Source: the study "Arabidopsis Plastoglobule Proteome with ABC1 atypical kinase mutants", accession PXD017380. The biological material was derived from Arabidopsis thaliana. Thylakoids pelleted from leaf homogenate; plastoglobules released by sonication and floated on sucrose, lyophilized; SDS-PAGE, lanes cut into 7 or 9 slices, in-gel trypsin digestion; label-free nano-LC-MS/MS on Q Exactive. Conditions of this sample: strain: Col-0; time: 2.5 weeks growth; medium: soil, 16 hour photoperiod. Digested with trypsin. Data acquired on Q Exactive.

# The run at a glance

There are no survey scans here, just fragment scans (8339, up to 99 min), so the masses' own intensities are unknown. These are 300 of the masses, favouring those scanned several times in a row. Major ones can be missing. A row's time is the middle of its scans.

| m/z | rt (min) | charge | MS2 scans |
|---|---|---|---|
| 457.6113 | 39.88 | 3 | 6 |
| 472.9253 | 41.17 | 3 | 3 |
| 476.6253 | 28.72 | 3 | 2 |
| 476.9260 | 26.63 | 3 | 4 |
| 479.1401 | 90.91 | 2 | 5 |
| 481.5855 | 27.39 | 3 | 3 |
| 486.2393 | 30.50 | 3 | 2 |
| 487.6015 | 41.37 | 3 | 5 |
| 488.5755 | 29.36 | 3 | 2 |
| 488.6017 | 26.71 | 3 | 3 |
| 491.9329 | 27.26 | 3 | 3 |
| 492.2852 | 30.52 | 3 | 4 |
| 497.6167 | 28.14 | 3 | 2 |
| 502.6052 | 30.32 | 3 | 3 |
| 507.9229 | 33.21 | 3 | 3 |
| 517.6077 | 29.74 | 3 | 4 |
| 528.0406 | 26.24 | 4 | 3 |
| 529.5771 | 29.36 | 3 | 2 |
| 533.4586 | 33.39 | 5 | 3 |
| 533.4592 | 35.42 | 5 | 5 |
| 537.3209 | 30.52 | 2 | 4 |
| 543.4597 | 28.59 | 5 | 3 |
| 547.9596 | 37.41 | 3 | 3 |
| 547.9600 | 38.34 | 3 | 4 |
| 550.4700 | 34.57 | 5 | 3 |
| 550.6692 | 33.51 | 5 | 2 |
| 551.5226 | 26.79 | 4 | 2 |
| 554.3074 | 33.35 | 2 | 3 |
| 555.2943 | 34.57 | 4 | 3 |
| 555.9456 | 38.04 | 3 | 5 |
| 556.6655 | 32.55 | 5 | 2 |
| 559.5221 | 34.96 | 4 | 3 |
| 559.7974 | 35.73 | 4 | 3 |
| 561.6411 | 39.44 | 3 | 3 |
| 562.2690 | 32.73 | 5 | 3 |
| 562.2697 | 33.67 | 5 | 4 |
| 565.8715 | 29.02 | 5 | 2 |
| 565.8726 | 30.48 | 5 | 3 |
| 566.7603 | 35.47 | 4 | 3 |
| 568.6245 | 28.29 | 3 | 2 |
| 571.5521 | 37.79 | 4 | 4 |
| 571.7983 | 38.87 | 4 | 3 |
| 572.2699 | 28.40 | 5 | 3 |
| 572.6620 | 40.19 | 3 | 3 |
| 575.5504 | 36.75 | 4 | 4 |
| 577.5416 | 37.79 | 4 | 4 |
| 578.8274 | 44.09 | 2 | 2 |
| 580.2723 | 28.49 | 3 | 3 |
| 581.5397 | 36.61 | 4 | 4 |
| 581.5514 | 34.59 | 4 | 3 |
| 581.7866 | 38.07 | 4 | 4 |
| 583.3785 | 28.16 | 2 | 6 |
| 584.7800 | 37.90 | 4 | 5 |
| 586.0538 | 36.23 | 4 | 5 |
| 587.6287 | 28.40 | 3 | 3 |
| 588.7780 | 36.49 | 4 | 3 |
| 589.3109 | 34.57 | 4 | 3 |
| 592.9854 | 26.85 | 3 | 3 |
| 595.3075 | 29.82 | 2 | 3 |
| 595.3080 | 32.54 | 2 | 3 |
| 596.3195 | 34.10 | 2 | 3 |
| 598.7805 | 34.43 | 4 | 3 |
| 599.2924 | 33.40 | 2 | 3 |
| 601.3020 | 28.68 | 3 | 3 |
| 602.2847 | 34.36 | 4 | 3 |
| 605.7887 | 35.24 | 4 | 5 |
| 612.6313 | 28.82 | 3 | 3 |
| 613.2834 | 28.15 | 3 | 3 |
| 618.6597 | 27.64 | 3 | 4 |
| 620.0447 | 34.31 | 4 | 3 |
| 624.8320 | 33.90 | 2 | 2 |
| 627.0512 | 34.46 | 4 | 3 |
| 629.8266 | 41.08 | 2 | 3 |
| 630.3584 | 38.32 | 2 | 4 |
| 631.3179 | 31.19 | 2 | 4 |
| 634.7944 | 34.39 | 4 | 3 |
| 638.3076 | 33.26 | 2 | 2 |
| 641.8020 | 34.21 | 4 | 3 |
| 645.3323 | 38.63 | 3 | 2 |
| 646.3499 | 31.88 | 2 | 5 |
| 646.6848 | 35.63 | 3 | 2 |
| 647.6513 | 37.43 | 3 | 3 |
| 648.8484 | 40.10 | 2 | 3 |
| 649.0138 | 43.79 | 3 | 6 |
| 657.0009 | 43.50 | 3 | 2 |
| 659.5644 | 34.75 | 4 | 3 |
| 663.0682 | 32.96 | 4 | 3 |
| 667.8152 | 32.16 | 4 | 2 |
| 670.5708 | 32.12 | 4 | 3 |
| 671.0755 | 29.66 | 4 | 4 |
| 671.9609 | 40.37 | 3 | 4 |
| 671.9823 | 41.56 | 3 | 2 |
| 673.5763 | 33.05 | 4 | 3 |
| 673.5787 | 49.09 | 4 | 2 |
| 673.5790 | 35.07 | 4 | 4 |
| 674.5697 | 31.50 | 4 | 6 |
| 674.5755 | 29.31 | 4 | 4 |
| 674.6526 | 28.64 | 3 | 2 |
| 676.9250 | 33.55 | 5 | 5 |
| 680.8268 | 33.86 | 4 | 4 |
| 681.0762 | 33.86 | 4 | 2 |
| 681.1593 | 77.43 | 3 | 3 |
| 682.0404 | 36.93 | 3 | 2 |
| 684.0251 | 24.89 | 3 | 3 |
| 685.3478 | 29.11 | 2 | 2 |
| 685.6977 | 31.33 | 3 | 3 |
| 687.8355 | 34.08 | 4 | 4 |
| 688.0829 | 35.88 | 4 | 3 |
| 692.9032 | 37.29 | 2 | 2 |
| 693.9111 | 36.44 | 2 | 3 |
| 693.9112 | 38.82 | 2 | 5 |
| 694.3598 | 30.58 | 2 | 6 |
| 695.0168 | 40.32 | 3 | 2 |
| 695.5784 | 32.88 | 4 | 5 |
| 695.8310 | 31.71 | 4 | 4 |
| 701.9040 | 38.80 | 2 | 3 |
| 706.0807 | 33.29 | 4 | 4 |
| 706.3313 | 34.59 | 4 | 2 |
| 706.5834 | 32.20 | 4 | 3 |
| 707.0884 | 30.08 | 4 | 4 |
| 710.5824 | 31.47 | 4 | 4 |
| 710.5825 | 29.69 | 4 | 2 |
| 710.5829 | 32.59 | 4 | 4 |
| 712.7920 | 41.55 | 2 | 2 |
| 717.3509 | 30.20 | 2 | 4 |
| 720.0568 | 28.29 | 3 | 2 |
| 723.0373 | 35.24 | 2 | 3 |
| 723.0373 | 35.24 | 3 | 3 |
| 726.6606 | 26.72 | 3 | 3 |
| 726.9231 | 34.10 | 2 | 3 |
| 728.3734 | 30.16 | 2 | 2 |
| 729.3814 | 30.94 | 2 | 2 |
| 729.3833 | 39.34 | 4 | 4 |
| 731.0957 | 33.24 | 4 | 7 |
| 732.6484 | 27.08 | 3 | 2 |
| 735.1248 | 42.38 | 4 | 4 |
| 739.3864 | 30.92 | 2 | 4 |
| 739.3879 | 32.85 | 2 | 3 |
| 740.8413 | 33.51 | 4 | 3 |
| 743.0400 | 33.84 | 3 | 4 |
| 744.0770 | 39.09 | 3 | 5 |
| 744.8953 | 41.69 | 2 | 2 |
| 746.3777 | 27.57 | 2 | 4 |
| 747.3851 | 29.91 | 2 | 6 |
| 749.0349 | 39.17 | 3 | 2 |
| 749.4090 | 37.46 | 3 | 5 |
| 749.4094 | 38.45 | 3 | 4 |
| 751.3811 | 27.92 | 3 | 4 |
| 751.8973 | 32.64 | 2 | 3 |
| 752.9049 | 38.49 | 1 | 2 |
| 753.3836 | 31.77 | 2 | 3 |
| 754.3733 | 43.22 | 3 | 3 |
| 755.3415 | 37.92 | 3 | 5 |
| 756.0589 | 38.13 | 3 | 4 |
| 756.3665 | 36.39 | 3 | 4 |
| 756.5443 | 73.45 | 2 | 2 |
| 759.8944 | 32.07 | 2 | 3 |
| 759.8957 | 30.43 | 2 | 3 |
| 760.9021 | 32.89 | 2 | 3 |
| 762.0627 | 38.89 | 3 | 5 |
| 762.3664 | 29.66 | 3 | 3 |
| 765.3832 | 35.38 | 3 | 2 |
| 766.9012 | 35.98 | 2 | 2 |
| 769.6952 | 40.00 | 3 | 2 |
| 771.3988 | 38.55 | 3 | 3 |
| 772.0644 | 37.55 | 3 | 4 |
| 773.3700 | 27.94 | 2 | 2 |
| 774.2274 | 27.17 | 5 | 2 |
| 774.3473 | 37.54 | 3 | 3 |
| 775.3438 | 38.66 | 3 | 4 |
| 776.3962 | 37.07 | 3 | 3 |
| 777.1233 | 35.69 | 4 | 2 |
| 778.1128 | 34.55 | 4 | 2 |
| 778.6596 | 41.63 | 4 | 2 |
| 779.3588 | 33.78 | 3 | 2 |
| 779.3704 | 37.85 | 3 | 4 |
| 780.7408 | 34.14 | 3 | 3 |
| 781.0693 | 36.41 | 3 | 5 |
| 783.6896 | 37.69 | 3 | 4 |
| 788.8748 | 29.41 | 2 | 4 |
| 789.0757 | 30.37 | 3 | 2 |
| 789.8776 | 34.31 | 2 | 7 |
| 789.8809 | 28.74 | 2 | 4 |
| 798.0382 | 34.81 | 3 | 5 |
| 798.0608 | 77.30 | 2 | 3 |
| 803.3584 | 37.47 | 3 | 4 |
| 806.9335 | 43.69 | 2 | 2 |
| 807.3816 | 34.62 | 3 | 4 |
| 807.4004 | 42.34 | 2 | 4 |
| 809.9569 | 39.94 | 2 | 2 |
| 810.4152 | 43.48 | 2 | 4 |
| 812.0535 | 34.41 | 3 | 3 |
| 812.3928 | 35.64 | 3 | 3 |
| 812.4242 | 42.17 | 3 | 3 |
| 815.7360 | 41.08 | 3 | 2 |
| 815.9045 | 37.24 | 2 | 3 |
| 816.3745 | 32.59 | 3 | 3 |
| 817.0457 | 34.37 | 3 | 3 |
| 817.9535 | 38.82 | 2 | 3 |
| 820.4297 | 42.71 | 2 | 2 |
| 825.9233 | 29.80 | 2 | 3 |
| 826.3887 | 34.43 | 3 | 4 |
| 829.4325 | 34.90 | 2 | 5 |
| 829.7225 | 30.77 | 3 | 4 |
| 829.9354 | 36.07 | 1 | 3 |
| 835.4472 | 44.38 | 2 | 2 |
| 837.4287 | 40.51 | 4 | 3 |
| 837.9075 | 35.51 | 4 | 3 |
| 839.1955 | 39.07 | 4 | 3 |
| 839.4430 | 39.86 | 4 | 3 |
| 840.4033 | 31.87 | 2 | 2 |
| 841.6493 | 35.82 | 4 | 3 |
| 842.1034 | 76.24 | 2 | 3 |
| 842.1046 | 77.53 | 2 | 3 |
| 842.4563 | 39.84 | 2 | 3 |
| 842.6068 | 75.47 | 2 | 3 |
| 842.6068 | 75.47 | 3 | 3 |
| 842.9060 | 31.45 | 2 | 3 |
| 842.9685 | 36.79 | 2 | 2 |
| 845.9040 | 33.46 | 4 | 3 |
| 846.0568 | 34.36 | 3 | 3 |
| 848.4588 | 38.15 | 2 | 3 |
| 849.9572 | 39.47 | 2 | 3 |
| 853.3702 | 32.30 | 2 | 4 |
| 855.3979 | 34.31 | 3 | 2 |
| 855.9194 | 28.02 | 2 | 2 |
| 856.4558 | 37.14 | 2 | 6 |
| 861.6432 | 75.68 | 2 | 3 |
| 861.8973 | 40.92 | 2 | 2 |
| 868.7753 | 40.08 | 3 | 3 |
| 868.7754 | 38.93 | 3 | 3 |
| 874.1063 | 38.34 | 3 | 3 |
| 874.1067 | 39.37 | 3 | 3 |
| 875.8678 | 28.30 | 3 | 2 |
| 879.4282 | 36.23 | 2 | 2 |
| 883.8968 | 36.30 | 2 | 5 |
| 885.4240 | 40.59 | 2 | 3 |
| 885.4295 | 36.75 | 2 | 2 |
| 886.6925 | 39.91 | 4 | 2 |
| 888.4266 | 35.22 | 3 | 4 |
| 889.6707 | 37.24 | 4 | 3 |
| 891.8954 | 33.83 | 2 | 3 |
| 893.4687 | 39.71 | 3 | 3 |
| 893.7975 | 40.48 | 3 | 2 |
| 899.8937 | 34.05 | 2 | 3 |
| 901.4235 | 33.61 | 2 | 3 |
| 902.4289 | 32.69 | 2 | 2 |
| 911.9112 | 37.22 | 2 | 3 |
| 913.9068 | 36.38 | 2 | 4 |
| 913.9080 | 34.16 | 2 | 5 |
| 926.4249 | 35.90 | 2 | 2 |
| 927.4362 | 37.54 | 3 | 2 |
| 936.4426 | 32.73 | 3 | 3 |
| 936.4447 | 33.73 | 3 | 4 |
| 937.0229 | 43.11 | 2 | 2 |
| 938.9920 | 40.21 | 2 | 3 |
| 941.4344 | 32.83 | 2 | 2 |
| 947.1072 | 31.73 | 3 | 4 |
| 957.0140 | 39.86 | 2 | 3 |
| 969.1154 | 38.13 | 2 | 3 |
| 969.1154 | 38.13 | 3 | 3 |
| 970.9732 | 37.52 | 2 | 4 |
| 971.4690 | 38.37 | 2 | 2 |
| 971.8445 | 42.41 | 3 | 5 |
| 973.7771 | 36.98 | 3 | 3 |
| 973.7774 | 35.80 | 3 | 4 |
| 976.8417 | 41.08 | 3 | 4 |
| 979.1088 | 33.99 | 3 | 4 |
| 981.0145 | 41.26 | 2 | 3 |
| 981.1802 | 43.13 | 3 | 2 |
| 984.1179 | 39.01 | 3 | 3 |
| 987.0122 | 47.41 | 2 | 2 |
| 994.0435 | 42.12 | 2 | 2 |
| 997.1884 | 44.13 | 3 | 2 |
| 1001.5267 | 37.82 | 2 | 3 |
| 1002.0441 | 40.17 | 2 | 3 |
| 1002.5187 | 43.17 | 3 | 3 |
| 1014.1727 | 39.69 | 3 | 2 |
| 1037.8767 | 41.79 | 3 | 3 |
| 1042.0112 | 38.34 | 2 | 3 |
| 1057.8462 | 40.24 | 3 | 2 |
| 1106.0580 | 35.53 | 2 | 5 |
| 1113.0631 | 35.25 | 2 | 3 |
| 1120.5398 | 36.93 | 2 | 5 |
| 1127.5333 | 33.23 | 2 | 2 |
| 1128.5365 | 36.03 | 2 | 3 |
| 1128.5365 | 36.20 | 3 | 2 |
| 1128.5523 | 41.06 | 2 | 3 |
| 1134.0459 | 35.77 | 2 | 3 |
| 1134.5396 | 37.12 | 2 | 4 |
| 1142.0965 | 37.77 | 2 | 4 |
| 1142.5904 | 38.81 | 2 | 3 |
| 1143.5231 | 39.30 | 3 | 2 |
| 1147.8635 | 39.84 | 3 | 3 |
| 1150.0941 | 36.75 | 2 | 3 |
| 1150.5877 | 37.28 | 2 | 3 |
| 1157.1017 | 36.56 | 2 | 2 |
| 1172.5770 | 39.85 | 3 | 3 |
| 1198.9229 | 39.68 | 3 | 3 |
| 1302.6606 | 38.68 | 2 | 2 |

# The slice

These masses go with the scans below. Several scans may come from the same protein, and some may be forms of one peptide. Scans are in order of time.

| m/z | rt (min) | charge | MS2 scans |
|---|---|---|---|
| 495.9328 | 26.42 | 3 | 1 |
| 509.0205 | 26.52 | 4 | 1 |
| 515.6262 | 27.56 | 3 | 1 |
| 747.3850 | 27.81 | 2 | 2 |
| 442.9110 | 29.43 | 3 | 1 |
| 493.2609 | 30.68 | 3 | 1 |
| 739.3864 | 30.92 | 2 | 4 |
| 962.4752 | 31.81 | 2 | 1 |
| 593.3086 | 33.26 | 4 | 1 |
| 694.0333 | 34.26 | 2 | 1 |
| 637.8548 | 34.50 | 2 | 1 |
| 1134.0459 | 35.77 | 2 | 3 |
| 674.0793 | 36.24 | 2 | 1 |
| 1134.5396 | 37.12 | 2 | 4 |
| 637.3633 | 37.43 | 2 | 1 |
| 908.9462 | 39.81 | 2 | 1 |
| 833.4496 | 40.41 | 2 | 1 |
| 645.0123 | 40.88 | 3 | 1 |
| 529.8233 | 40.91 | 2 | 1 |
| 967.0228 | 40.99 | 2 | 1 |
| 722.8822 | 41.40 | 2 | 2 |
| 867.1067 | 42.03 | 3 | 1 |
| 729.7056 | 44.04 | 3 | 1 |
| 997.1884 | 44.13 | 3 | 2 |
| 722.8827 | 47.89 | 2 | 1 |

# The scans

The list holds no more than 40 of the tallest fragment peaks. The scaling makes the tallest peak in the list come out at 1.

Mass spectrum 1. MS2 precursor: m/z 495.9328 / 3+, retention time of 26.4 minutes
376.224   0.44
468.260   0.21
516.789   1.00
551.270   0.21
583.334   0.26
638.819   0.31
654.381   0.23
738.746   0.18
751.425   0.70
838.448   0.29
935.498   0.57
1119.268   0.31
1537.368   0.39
Interpretation: LPDAGPPSPATH(+57.02)LR 35%
From: L-ascorbate peroxidase S, chloroplastic/mitochondrial (APXS, Q42592), if the peptide is right
Peak identities:
468.260  y8^2
516.789  y9^2
583.334  y4
654.381  y5
751.425  y6
838.448  y7
935.498  y8

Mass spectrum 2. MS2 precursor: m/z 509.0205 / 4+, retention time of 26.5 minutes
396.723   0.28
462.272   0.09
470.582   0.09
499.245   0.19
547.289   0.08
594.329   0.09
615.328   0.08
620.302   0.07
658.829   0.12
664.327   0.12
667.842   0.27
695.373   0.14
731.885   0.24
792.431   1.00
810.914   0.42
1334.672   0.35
Interpretation: ALDLASKPEGTGTPTK(+57.02)DFK 35%
From: Uncharacterized protein At2g37660, chloroplastic (At2g37660, O80934), if the peptide is right
Peak identities:
396.723  y6^2
594.329  y4
658.829  y12-18^2
667.842  y12^2
695.373  y5
731.885  y13^2
792.431  y6
810.914  y15^2
1334.672  y12

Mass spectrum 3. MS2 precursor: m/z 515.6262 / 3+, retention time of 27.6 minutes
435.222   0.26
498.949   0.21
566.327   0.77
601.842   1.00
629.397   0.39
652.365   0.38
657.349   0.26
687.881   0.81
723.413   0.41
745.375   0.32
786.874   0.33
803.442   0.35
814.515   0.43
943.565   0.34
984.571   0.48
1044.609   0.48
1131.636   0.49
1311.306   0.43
Interpretation: VAATASTEK(+57.02)LELVR 75%
From: NADPH-dependent alkenal/one oxidoreductase, chloroplastic (AOR, Q9ZUC1), if the peptide is right
Peak identities:
566.327  y9^2
601.842  y10^2
629.397  y5
652.365  y11^2
687.881  y12^2
723.413  y13^2
814.515  y6
943.565  y7
1044.609  y8
1131.636  y9

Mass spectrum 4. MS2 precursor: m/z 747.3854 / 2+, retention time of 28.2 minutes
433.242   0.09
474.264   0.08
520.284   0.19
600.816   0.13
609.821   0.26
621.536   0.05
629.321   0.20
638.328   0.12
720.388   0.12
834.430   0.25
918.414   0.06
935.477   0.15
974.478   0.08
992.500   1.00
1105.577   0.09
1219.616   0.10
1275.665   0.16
Interpretation: FAGP(+15.99)LGTNSISTNAK 90%
From: Probable plastid-lipid-associated protein 2, chloroplastic (PAP2, O49629)
Peak identities:
433.242  y4
600.816  y12-18^2
609.821  y12^2
629.321  y13-18^2
638.328  y13^2
720.388  y7
834.430  y8
935.477  y9
974.478  b10
992.500  y10
1105.577  y11
1275.665  y13

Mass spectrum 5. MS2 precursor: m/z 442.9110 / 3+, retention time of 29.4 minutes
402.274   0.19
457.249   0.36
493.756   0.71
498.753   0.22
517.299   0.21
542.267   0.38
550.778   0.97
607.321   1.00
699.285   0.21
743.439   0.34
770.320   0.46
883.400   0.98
Interpretation: LLNH(+57.02)GFADAIAK 70%
From: Triose phosphate/phosphate translocator TPT, chloroplastic (TPT, Q9ZSR7), if the peptide is right
Peak identities:
402.274  y4
493.756  y9^2
498.753  b9^2
517.299  y5
542.267  y10-17^2
550.778  y10^2
607.321  y11^2

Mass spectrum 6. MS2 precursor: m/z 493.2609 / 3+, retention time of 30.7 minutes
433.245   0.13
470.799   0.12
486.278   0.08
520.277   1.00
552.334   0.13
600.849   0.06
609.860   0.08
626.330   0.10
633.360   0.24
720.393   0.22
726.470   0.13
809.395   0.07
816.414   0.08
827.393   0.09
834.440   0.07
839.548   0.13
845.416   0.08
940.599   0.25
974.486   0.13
Against scan 4, the neutral mass is about 16.00 Da lighter. The peaks in common include scan 4's y4, y7 and y8.
Interpretation: FAGPLGTNSISTNAK 90%
From: Probable plastid-lipid-associated protein 2, chloroplastic (PAP2, O49629)
Peak identities:
433.245  y4
486.278  b5
520.277  y5
626.330  b7-18
633.360  y6
720.393  y7
834.440  y8
845.416  b9
974.486  y10-18

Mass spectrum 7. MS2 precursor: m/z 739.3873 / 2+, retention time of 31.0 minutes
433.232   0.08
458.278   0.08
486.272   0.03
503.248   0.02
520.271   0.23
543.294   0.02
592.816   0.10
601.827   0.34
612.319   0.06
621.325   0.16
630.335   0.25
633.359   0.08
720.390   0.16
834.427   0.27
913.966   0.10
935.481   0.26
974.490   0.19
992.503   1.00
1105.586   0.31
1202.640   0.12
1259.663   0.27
Same neutral mass as scan 6, in a different charge state and at about the same time. Shared peaks include scan 6's b5, y5, y6, y7 and y8.
Interpretation: FAGPLGTNSISTNAK 99%
From: Probable plastid-lipid-associated protein 2, chloroplastic (PAP2, O49629)
Peak identities:
458.278  a5
486.272  b5
503.248  y5-17
520.271  y5
543.294  b6
592.816  y12-18^2
601.827  y12^2
621.325  y13-18^2
630.335  y13^2
633.359  y6
720.390  y7
834.427  y8
935.481  y9
974.490  y10-18
992.503  y10
1105.586  y11
1202.640  y12
1259.663  y13

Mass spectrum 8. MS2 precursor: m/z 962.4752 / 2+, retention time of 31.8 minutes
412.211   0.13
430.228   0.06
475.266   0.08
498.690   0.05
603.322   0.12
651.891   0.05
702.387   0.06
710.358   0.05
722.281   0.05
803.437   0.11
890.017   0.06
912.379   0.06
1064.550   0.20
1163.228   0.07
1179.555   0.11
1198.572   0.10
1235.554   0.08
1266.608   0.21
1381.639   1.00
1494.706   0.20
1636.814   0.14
Interpretation: ISQTIDSDNFTVQNSVR 99%
From: Probable plastid-lipid-associated protein 2, chloroplastic (PAP2, O49629)
Peak identities:
430.228  b4
475.266  y4
603.322  y5
702.387  y6
803.437  y7
1064.550  y9
1179.555  y10
1266.608  y11
1381.639  y12
1494.706  y13

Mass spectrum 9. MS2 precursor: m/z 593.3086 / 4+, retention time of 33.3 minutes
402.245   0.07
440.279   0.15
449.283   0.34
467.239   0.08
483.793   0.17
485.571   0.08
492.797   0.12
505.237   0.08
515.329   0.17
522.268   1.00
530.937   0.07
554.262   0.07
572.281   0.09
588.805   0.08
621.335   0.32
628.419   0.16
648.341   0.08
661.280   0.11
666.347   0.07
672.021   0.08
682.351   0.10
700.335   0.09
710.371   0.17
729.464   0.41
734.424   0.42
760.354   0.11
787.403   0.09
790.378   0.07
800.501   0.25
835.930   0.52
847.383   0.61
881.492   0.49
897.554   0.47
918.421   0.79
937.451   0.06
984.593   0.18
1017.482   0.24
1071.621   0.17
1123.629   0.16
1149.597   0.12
Interpretation: unidentified

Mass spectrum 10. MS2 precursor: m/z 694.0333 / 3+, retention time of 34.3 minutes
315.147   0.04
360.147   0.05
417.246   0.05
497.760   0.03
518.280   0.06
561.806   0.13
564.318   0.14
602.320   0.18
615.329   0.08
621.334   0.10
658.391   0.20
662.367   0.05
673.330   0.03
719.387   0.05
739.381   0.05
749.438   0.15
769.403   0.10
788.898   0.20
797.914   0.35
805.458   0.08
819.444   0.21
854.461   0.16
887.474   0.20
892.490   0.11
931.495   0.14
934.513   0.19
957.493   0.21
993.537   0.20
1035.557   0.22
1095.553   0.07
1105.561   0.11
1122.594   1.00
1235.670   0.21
Compared with scan 6, this peptide measures about 602.32 Da heavier. Moved by the same mass: scan 6's y4 to 1035.557 (y8 here), y5 to 1122.594 (y9 here), y6 to 1235.670 (y10 here).
Interpretation: FAGPLGTNSISTNAK(+57.02)FEIR 70%
From: Probable plastid-lipid-associated protein 2, chloroplastic (PAP2, O49629), if the peptide is right
Peak identities:
417.246  y3
518.280  y8^2
561.806  y9^2
564.318  y4
602.320  y16^3
621.334  y17^3
749.438  y5
769.403  y13^2
788.898  y14-18^2
797.914  y14^2
854.461  y15^2
931.495  y17^2
934.513  y7
1035.557  y8
1105.561  y9-17
1122.594  y9
1235.670  y10

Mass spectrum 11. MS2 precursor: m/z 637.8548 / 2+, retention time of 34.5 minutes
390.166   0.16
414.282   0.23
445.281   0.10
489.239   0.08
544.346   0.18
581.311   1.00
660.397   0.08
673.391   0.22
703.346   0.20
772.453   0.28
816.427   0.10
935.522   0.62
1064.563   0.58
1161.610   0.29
Interpretation: IPEYVEVLGQK 99%
From: Probable plastid-lipid-associated protein 2, chloroplastic (PAP2, O49629)
Peak identities:
390.166  internal PEY
445.281  y4
544.346  y5
581.311  y10^2
673.391  y6
772.453  y7
935.522  y8
1064.563  y9
1161.610  y10

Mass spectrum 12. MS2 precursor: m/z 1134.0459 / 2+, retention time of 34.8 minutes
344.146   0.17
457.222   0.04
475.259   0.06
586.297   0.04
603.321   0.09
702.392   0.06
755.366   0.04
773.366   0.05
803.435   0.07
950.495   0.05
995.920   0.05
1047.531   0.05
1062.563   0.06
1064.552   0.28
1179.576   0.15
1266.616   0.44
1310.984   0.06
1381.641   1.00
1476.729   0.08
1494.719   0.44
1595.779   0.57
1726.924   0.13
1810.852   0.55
Relative to scan 8, this peptide measures about 343.14 Da heavier. The peaks in common include scan 8's y5, y6, y7, y9, y10, y11, y12 and y13. Shifted by that mass: scan 8's b4 to 773.366 (b7 here).
Interpretation: VDEISQTIDSDNFTVQNSVR 99%
From: Probable plastid-lipid-associated protein 2, chloroplastic (PAP2, O49629)
Peak identities:
344.146  b3
457.222  b4
475.259  y4
586.297  y5-17
603.321  y5
702.392  y6
755.366  b7-18
773.366  b7
803.435  y7
950.495  y8
1047.531  y9-17
1064.552  y9
1179.576  y10
1266.616  y11
1381.641  y12
1476.729  y13-18
1494.719  y13
1595.779  y14
1810.852  y16

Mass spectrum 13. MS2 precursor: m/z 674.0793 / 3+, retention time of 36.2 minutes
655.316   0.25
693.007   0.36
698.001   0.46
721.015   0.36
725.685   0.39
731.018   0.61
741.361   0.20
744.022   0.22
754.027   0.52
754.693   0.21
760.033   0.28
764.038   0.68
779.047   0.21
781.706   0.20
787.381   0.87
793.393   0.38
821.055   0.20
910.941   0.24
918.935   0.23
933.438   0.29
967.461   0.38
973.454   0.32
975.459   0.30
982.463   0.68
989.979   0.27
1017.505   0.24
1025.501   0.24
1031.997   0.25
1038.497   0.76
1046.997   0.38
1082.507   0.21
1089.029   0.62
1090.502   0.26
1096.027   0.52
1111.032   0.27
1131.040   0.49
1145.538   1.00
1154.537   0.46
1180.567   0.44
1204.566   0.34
Interpretation: unknown

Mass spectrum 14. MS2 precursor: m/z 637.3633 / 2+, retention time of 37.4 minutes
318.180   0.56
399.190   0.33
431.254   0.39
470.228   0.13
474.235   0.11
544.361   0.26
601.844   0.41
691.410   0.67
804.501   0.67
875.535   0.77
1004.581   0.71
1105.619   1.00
Interpretation: APTEALFLLNGK 99%
From: Probable plastid-lipid-associated protein 2, chloroplastic (PAP2, O49629)
Peak identities:
318.180  y3
399.190  b4
431.254  y4
470.228  b5
601.844  y11^2
691.410  y6
804.501  y7
875.535  y8
1004.581  y9
1105.619  y10

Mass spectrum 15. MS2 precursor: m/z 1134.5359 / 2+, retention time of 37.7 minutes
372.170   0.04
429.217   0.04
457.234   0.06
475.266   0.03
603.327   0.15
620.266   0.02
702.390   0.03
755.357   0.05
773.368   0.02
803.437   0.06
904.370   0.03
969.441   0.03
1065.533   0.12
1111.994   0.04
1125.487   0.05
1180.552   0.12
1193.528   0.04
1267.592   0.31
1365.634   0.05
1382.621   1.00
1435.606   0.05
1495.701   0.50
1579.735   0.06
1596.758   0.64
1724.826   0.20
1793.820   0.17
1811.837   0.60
Compared with scan 12, the neutral mass is about 0.98 Da heavier. Shared peaks include that scan's b7, y4, y5, y6 and y7. Shifted by that mass: that scan's y9 to 1065.533, y10 to 1180.552, y11 to 1267.592, y12 to 1382.621, y13 to 1495.701.
Interpretation: VDEISQTIDSDN(+0.98)FTVQNSVR 95%
From: Probable plastid-lipid-associated protein 2, chloroplastic (PAP2, O49629)
Peak identities:
457.234  b4
475.266  y4
603.327  y5
702.390  y6
755.357  b7-18
773.368  b7
803.437  y7
1065.533  y9
1180.552  y10
1267.592  y11
1382.621  y12
1495.701  y13
1579.735  y14-17
1596.758  y14
1724.826  y15
1793.820  b16
1811.837  y16

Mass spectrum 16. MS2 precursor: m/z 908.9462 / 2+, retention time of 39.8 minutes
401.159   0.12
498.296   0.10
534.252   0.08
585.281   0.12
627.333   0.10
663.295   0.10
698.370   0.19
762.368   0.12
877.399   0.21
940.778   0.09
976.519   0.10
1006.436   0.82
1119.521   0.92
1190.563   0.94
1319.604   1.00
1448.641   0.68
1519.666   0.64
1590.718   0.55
Interpretation: LLAAEEAIEDVEETER 99%
From: Probable plastid-lipid-associated protein 2, chloroplastic (PAP2, O49629)
Peak identities:
498.296  b5
534.252  y4
627.333  b6
663.295  y5
698.370  b7
762.368  y6
877.399  y7
1006.436  y8
1119.521  y9
1190.563  y10
1319.604  y11
1448.641  y12
1519.666  y13
1590.718  y14

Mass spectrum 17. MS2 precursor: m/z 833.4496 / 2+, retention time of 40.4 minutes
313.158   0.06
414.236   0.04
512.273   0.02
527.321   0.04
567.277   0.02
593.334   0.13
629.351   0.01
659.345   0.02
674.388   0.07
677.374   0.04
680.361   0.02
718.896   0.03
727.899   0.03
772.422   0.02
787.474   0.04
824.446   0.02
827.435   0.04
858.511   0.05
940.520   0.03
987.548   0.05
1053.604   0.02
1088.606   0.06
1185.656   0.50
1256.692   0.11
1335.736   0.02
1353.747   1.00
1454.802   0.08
Interpretation: NPTPAPTEALFLLN(-17.03)GK 70%
From: Probable plastid-lipid-associated protein 2, chloroplastic (PAP2, O49629), if the peptide is right
Peak identities:
414.236  y4
512.273  internal PTEAL
527.321  y5
567.277  internal PAPTEA
593.334  y11^2
659.345  internal PTEALF
674.388  y6
677.374  y13^2
718.896  y14-18^2
727.899  y14^2
787.474  y7
824.446  p-18^2
858.511  y8
987.548  y9
1088.606  y10
1185.656  y11
1256.692  y12
1335.736  y13-18
1353.747  y13
1454.802  y14

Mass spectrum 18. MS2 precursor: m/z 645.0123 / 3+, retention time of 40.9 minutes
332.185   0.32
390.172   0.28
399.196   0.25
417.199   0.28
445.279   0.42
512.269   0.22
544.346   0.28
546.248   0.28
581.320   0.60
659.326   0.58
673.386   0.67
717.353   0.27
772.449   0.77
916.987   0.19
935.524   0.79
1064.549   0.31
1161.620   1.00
Relative to scan 11, the neutral mass is about 658.32 Da heavier. Recurring here: scan 11's y4, y5, y6, y7, y8, y9, y10 and y10^2.
Interpretation: LTDSIEIPEYVEVLGQK 99%
From: Probable plastid-lipid-associated protein 2, chloroplastic (PAP2, O49629)
Peak identities:
417.199  b4
445.279  y4
512.269  b5-18
544.346  y5
581.320  y10^2
659.326  b6
673.386  y6
772.449  y7
935.524  y8
1064.549  y9
1161.620  y10

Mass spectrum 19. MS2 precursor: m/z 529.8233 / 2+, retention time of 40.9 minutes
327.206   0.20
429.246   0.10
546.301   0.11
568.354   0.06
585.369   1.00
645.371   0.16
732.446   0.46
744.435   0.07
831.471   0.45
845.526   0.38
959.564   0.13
Interpretation: VNLFPLLSR 99%
From: Probable plastid-lipid-associated protein 2, chloroplastic (PAP2, O49629)
Peak identities:
327.206  b3
568.354  y5-17
585.369  y5
732.446  y6
845.526  y7
959.564  y8

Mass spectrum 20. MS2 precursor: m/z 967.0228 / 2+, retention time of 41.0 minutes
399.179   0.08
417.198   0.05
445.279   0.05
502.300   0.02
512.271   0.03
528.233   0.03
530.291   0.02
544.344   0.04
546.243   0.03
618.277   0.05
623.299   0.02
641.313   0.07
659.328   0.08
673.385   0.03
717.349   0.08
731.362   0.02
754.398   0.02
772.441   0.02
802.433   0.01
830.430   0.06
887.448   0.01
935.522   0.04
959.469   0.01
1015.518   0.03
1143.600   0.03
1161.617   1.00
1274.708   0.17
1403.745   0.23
The same neutral mass as scan 18, in a different charge state and at about the same time. Recurring here: that scan's b4, b6, y4, y5, y6, y8 and y10.
Interpretation: LTDSIEIPEYVEVLGQK 90%
From: Probable plastid-lipid-associated protein 2, chloroplastic (PAP2, O49629)
Peak identities:
417.198  b4
445.279  y4
512.271  b5-18
530.291  b5
544.344  y5
618.277  internal PEYVE
641.313  b6-18
659.328  b6
673.385  y6
717.349  internal PEYVEV
754.398  b7-18
802.433  y14^2
935.522  y8
1143.600  y10-18
1161.617  y10
1274.708  y11
1403.745  y12

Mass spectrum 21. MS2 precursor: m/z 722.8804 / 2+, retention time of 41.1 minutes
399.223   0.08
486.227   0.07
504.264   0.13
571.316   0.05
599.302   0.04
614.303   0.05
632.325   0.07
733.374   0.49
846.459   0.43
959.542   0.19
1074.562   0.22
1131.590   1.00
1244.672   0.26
Interpretation: AEIGDLITQLES(+27.99)K 85%
From: Probable plastid-lipid-associated protein 2, chloroplastic (PAP2, O49629)
Peak identities:
399.223  internal IGDL
486.227  b5
504.264  y4
599.302  b6
632.325  y5
733.374  y6
846.459  y7
959.542  y8
1074.562  y9
1131.590  y10
1244.672  y11

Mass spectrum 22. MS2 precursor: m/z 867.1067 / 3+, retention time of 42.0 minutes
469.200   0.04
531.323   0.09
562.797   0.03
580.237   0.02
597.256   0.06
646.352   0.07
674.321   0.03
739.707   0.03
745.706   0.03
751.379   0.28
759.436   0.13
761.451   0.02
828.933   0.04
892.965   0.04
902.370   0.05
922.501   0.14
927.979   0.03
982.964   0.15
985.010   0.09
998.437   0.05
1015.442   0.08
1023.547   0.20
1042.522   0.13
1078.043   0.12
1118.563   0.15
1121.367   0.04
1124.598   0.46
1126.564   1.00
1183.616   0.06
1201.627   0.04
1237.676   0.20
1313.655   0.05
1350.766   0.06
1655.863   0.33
Interpretation: FSLPADNAQSW(+31.99)LLTTYLDKDIR 85%
From: Probable plastid-lipid-associated protein 2, chloroplastic (PAP2, O49629)
Peak identities:
531.323  y4
562.797  y9^2
646.352  y5
751.379  y19^3
759.436  y6
922.501  y7
927.979  y15^2
985.010  y16^2
1023.547  y8
1042.522  y17^2
1078.043  y18^2
1124.598  y9
1126.564  y19^2
1237.676  y10
1350.766  y11
1655.863  y13

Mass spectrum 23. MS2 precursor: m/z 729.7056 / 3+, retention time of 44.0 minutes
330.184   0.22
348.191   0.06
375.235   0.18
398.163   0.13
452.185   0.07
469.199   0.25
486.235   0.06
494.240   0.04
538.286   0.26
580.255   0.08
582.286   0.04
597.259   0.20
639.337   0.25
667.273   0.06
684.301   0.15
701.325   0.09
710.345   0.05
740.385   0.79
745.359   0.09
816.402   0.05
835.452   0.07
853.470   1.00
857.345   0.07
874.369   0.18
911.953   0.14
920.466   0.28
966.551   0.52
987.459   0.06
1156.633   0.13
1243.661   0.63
Interpretation: FSLPADNAQSW(+3.99)LLTTYLDK 90%
From: Probable plastid-lipid-associated protein 2, chloroplastic (PAP2, O49629)
Peak identities:
330.184  b3-18
348.191  b3
538.286  y4
639.337  y5
740.385  y6
745.359  b7
816.402  b8
835.452  y7-18
853.470  y7
911.953  y16-17^2
920.466  y16^2
966.551  y8
1156.633  y9
1243.661  y10

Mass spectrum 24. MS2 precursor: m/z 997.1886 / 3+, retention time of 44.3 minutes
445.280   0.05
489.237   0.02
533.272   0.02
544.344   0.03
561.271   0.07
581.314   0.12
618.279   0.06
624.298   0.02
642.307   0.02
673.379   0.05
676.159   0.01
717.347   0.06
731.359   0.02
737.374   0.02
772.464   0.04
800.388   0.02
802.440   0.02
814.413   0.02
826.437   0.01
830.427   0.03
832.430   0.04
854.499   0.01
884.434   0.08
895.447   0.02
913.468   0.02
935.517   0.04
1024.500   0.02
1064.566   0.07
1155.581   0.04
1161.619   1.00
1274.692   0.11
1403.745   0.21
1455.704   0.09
Compared with scan 20, the neutral mass is about 1056.51 Da heavier. The peaks in common include scan 20's y4, y5, y6, y8, y10, y11, y12 and y14^2.
Interpretation: FEQGVIGTPQLTDSIEIPEYVEVLGQK 99%
From: Probable plastid-lipid-associated protein 2, chloroplastic (PAP2, O49629)
Peak identities:
445.280  y4
489.237  internal PEYV
533.272  a5
544.344  y5
561.271  b5
581.314  y10^2
618.279  internal PEYVE
673.379  y6
717.347  internal PEYVEV
731.359  b7
772.464  y7
802.440  y14^2
814.413  b8-18
832.430  b8
935.517  y8
1064.566  y9
1161.619  y10
1274.692  y11
1403.745  y12
1455.704  b14-18

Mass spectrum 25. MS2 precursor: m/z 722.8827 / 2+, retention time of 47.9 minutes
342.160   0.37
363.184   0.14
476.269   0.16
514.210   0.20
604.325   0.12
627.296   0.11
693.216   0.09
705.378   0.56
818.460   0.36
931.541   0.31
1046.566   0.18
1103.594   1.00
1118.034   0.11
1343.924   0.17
Interpretation: (+27.99)-AEIGDLITQLESK 90%
From: Probable plastid-lipid-associated protein 2, chloroplastic (PAP2, O49629)
Peak identities:
342.160  b3
363.184  y3
476.269  y4
514.210  b5
604.325  y5
627.296  b6
705.378  y6
818.460  y7
931.541  y8
1046.566  y9
1103.594  y10

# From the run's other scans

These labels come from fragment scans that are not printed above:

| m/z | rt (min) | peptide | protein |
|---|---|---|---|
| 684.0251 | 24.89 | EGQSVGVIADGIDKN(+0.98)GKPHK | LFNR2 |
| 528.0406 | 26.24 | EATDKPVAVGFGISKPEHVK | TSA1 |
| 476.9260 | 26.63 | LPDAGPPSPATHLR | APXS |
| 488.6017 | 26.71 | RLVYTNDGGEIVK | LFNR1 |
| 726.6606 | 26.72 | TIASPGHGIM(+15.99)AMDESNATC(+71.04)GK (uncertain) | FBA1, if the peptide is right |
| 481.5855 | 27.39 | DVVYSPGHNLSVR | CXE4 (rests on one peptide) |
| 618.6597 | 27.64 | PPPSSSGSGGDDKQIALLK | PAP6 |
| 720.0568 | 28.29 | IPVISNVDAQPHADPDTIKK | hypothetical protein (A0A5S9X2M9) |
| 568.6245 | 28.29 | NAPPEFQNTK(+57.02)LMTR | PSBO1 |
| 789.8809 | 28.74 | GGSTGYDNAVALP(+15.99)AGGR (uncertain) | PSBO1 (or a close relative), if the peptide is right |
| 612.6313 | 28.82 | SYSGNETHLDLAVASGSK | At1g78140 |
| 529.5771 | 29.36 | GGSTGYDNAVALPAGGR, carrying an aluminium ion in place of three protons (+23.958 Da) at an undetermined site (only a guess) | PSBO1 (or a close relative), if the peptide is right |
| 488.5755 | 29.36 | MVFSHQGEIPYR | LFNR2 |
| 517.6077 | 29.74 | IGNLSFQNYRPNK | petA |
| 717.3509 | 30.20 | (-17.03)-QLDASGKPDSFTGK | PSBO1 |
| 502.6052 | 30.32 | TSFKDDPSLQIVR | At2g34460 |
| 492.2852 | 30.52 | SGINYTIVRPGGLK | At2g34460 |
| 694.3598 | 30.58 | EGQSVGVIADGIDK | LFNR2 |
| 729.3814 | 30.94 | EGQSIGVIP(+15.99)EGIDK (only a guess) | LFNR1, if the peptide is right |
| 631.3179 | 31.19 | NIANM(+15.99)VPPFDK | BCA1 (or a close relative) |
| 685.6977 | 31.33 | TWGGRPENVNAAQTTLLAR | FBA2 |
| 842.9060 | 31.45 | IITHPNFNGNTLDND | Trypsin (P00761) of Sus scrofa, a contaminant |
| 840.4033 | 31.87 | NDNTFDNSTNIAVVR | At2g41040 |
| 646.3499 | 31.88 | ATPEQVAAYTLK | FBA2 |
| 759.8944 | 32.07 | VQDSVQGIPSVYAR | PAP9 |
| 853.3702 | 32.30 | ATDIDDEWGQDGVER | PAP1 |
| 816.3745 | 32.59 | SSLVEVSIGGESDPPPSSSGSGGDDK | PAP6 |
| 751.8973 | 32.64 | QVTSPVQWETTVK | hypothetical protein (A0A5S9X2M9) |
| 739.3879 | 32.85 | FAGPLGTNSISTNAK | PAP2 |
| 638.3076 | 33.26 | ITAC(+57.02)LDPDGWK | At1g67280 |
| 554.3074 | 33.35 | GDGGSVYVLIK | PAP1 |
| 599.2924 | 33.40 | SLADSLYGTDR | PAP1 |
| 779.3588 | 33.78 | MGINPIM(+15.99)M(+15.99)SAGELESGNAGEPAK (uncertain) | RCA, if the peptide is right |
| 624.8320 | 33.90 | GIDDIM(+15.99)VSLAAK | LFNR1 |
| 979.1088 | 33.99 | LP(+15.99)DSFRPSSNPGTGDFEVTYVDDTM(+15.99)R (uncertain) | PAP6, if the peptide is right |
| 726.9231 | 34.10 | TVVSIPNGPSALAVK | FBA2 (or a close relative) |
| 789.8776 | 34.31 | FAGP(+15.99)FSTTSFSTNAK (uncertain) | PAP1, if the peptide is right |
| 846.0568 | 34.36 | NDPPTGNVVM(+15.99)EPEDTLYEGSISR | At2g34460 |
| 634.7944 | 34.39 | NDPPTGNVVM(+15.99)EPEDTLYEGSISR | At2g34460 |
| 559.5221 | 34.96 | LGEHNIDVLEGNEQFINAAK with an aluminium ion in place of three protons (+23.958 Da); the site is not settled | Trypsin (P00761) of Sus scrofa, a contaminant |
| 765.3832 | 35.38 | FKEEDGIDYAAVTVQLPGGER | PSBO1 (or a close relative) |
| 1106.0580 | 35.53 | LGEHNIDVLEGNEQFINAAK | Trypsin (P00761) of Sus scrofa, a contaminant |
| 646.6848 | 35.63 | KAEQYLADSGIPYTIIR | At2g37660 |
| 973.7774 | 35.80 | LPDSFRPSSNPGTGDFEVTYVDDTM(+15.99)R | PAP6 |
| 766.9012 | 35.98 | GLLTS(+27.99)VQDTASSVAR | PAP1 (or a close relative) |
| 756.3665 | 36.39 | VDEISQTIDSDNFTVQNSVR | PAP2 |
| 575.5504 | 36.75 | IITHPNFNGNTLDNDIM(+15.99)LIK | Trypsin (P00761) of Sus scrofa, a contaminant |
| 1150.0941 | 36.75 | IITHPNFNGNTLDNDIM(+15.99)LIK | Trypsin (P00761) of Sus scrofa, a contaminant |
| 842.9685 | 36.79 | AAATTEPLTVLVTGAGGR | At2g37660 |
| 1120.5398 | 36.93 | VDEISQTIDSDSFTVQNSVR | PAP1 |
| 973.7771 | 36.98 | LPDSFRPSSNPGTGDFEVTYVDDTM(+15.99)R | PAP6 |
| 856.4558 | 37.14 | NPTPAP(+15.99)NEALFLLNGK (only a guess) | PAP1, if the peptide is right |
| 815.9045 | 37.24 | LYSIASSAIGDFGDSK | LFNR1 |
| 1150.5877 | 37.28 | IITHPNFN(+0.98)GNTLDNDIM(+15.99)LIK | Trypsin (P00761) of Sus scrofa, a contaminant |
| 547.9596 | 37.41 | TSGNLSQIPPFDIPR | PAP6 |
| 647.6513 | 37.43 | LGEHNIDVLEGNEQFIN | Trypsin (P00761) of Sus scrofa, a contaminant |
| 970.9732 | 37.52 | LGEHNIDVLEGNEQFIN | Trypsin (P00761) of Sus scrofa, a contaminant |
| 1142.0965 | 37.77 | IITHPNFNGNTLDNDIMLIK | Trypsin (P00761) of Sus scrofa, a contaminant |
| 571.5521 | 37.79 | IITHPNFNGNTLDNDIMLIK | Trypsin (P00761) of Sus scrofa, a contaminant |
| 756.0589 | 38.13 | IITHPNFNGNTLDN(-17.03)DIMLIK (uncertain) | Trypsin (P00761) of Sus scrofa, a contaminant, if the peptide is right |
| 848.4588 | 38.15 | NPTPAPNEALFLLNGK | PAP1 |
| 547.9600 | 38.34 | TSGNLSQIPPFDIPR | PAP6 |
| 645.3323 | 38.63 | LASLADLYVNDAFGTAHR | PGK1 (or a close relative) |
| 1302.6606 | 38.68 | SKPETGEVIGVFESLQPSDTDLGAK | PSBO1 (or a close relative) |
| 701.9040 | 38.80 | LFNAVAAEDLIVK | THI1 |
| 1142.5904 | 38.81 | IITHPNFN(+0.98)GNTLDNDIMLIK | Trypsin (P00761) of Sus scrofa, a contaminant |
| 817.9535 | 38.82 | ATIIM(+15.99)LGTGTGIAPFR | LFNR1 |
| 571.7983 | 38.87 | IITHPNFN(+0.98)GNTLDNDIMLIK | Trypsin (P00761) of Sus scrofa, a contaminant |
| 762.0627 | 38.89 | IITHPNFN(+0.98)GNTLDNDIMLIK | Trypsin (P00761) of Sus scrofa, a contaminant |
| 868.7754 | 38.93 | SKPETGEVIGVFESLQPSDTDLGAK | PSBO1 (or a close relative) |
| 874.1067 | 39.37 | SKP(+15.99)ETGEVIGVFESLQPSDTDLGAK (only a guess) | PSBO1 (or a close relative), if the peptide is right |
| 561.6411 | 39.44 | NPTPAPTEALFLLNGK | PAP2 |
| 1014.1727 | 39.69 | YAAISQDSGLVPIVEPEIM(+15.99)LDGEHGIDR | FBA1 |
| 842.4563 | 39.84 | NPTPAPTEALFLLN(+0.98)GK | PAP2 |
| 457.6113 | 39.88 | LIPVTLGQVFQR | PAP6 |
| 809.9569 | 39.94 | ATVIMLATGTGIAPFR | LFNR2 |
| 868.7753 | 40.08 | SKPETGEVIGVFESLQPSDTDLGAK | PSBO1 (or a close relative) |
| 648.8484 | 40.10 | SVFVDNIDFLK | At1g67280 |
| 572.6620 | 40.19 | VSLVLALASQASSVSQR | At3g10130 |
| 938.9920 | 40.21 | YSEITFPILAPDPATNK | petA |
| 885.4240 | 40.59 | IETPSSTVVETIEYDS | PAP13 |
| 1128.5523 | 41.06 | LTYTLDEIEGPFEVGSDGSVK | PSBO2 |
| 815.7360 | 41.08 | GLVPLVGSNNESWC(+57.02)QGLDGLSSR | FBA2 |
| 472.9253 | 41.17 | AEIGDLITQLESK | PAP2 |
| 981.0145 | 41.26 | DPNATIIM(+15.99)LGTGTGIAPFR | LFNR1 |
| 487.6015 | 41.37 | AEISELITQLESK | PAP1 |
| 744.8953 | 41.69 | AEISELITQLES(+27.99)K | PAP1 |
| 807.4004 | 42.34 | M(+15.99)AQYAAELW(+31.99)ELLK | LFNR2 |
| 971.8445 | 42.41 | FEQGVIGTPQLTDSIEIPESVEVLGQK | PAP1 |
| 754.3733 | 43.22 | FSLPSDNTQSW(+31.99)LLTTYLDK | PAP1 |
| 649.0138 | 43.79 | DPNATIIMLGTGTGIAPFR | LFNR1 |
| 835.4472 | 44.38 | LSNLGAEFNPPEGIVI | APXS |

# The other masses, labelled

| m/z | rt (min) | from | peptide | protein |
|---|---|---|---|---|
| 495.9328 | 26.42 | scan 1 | LPDAGPPSPATH(+57.02)LR (only a guess) | APXS, if the peptide is right |
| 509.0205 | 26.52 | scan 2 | ALDLASKPEGTGTPTK(+57.02)DFK (only a guess) | At2g37660, if the peptide is right |
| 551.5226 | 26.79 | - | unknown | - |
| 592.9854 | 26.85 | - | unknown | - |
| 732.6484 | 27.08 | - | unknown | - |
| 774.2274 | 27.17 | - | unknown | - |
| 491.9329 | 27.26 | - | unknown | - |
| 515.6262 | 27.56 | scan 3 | VAATASTEK(+57.02)LELVR (uncertain) | AOR, if the peptide is right |
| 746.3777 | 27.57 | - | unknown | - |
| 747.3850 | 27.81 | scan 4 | FAGP(+15.99)LGTNSISTNAK | PAP2 |
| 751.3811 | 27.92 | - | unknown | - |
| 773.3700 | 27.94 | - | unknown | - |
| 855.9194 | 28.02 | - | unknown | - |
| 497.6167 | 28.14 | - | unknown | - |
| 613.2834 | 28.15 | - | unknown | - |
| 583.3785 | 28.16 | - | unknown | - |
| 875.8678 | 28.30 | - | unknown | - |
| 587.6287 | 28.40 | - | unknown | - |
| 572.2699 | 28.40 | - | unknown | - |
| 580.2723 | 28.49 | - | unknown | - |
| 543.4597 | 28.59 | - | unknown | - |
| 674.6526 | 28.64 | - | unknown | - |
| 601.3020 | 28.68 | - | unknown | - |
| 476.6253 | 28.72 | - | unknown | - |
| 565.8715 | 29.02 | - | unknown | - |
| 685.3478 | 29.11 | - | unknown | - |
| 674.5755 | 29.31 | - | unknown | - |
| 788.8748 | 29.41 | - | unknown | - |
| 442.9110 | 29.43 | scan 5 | LLNH(+57.02)GFADAIAK (uncertain) | TPT, if the peptide is right |
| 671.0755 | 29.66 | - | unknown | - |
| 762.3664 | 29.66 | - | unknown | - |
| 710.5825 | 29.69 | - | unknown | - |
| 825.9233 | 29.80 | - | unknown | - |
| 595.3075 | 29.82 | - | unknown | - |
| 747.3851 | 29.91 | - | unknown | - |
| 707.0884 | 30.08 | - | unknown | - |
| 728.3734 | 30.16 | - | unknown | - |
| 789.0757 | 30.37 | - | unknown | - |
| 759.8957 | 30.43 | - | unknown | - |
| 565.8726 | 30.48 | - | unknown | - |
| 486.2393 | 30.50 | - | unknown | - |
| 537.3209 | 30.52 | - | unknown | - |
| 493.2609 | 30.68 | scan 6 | FAGPLGTNSISTNAK | PAP2 |
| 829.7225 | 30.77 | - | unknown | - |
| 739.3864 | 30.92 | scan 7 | FAGPLGTNSISTNAK | PAP2 |
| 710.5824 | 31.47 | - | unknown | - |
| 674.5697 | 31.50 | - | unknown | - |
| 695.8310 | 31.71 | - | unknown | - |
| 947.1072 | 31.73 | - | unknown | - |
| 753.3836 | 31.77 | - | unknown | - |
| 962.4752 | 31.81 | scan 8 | ISQTIDSDNFTVQNSVR | PAP2 |
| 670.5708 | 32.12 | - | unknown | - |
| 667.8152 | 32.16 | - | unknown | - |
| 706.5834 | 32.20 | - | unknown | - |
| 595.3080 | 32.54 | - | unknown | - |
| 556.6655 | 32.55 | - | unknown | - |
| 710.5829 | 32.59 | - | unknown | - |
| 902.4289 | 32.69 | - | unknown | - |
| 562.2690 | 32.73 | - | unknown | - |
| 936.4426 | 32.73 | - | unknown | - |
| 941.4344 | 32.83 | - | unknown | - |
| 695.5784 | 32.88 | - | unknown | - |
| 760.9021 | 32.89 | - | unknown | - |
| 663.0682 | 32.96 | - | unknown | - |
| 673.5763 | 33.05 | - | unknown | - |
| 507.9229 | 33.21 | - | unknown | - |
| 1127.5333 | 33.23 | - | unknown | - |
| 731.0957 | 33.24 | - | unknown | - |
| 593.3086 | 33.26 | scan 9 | unknown | - |
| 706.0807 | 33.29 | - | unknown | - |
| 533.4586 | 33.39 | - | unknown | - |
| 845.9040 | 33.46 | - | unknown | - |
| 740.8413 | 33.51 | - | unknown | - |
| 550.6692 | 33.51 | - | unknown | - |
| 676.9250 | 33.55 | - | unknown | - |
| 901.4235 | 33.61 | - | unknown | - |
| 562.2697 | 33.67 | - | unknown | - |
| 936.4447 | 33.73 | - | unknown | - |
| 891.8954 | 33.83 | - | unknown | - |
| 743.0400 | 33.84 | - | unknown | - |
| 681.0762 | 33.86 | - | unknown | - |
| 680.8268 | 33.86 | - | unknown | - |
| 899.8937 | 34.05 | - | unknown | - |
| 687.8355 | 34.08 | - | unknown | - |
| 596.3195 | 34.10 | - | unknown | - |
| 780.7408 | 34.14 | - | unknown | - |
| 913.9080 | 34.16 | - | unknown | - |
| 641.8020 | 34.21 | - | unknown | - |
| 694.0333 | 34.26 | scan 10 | FAGPLGTNSISTNAK(+57.02)FEIR (uncertain) | PAP2, if the peptide is right |
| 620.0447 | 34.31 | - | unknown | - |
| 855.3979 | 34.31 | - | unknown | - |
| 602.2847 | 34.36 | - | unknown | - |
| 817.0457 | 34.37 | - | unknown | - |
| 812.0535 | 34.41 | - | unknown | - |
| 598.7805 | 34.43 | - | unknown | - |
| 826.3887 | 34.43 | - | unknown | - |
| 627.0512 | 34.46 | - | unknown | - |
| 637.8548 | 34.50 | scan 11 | IPEYVEVLGQK | PAP2 |
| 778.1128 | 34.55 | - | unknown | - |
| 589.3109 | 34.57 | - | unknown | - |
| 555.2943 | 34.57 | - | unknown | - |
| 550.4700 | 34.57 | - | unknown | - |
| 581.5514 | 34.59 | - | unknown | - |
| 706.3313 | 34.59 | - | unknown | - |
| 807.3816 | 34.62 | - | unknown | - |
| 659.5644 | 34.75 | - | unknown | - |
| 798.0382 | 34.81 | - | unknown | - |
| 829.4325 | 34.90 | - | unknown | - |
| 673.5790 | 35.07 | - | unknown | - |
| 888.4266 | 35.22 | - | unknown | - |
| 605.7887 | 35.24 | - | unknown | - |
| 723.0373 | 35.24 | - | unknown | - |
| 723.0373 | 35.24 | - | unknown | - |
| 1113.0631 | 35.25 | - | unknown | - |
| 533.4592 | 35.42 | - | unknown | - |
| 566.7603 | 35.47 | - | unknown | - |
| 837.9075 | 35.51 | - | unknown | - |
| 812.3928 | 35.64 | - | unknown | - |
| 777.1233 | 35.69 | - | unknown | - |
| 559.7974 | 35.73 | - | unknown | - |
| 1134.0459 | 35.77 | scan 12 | VDEISQTIDSDNFTVQNSVR | PAP2 |
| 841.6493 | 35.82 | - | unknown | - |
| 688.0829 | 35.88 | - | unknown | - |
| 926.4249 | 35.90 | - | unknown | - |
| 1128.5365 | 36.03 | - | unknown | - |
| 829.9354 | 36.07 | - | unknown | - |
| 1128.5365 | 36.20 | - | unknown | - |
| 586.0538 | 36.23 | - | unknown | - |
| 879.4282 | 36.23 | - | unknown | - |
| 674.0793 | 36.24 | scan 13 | unknown | - |
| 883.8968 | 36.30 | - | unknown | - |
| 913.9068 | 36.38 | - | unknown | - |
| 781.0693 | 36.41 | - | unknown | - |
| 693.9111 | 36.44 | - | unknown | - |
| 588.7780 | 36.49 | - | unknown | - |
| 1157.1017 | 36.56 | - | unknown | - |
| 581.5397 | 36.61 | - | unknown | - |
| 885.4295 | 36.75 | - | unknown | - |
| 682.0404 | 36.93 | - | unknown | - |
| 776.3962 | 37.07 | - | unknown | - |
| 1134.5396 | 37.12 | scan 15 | VDEISQTIDSDN(+0.98)FTVQNSVR | PAP2 |
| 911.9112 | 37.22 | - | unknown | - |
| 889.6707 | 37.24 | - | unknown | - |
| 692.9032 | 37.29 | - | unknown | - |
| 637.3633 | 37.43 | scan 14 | APTEALFLLNGK | PAP2 |
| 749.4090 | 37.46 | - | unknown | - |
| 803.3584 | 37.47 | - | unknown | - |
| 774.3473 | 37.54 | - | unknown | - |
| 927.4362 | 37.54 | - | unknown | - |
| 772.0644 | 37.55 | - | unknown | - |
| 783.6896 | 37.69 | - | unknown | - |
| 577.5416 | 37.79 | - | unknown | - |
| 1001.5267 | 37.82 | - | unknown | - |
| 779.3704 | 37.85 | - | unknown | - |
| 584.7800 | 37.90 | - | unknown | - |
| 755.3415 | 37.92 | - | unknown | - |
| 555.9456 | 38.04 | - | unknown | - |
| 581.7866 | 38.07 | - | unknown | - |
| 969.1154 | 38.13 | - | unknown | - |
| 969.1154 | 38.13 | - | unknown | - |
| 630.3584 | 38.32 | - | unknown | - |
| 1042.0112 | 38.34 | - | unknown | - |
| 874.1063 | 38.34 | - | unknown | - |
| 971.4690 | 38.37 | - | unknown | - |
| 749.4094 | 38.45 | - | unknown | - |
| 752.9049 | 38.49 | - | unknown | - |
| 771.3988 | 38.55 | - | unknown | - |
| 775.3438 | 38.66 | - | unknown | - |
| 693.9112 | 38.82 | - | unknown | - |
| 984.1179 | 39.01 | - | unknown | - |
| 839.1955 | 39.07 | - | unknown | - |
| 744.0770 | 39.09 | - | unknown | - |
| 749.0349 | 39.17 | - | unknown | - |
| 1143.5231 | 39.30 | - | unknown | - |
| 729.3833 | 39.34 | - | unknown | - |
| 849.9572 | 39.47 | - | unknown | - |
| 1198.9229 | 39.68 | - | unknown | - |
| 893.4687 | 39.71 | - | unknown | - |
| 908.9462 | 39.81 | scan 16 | LLAAEEAIEDVEETER | PAP2 |
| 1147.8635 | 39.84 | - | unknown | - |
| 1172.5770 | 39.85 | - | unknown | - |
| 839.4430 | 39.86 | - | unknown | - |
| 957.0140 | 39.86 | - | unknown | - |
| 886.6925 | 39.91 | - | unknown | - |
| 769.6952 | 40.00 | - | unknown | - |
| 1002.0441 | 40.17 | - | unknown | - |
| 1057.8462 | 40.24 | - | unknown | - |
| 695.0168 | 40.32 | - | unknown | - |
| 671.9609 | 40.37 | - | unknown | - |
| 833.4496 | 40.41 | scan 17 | NPTPAPTEALFLLN(-17.03)GK (uncertain) | PAP2, if the peptide is right |
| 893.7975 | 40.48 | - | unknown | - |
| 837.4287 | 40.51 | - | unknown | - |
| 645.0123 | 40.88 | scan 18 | LTDSIEIPEYVEVLGQK | PAP2 |
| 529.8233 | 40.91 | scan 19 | VNLFPLLSR | PAP2 |
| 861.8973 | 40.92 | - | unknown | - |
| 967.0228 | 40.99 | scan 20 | LTDSIEIPEYVEVLGQK | PAP2 |
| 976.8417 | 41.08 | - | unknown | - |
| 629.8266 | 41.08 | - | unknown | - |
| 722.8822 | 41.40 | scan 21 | AEIGDLITQLES(+27.99)K | PAP2 |
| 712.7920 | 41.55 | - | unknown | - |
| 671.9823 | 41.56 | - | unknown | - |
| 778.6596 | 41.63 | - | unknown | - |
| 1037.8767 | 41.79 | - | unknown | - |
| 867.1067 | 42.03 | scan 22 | FSLPADNAQSW(+31.99)LLTTYLDKDIR | PAP2 |
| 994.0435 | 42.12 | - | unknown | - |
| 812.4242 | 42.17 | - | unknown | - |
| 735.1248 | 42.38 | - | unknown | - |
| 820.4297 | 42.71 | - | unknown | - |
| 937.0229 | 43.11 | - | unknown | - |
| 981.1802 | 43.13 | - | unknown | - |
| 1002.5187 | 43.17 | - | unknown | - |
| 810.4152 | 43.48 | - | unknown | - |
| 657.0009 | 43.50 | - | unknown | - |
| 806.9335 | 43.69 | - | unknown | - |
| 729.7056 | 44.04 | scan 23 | FSLPADNAQSW(+3.99)LLTTYLDK | PAP2 |
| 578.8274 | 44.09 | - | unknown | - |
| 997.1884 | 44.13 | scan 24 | FEQGVIGTPQLTDSIEIPEYVEVLGQK | PAP2 |
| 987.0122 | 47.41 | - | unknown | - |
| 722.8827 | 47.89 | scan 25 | (+27.99)-AEIGDLITQLESK | PAP2 |
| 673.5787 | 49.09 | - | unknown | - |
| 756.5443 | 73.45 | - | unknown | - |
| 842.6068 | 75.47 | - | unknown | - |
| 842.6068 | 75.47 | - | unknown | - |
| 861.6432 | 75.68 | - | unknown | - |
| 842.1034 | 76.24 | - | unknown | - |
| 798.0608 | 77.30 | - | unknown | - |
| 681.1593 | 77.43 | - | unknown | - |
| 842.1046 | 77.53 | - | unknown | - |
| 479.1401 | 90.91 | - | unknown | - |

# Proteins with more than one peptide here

- Scans 4, 6, 7, 8, 11, 12, 14, 15, 16, 18, 19, 20, 21, 22, 23, 24 and 25: 12 peptides of Probable plastid-lipid-associated protein 2, chloroplastic (PAP2, O49629). These scans cover residues 70-85, 109-121, 126-137, 146-154, 162-196, 209-235 and 267-288 of its 310 residues. Scans 10 and 17 may belong here too.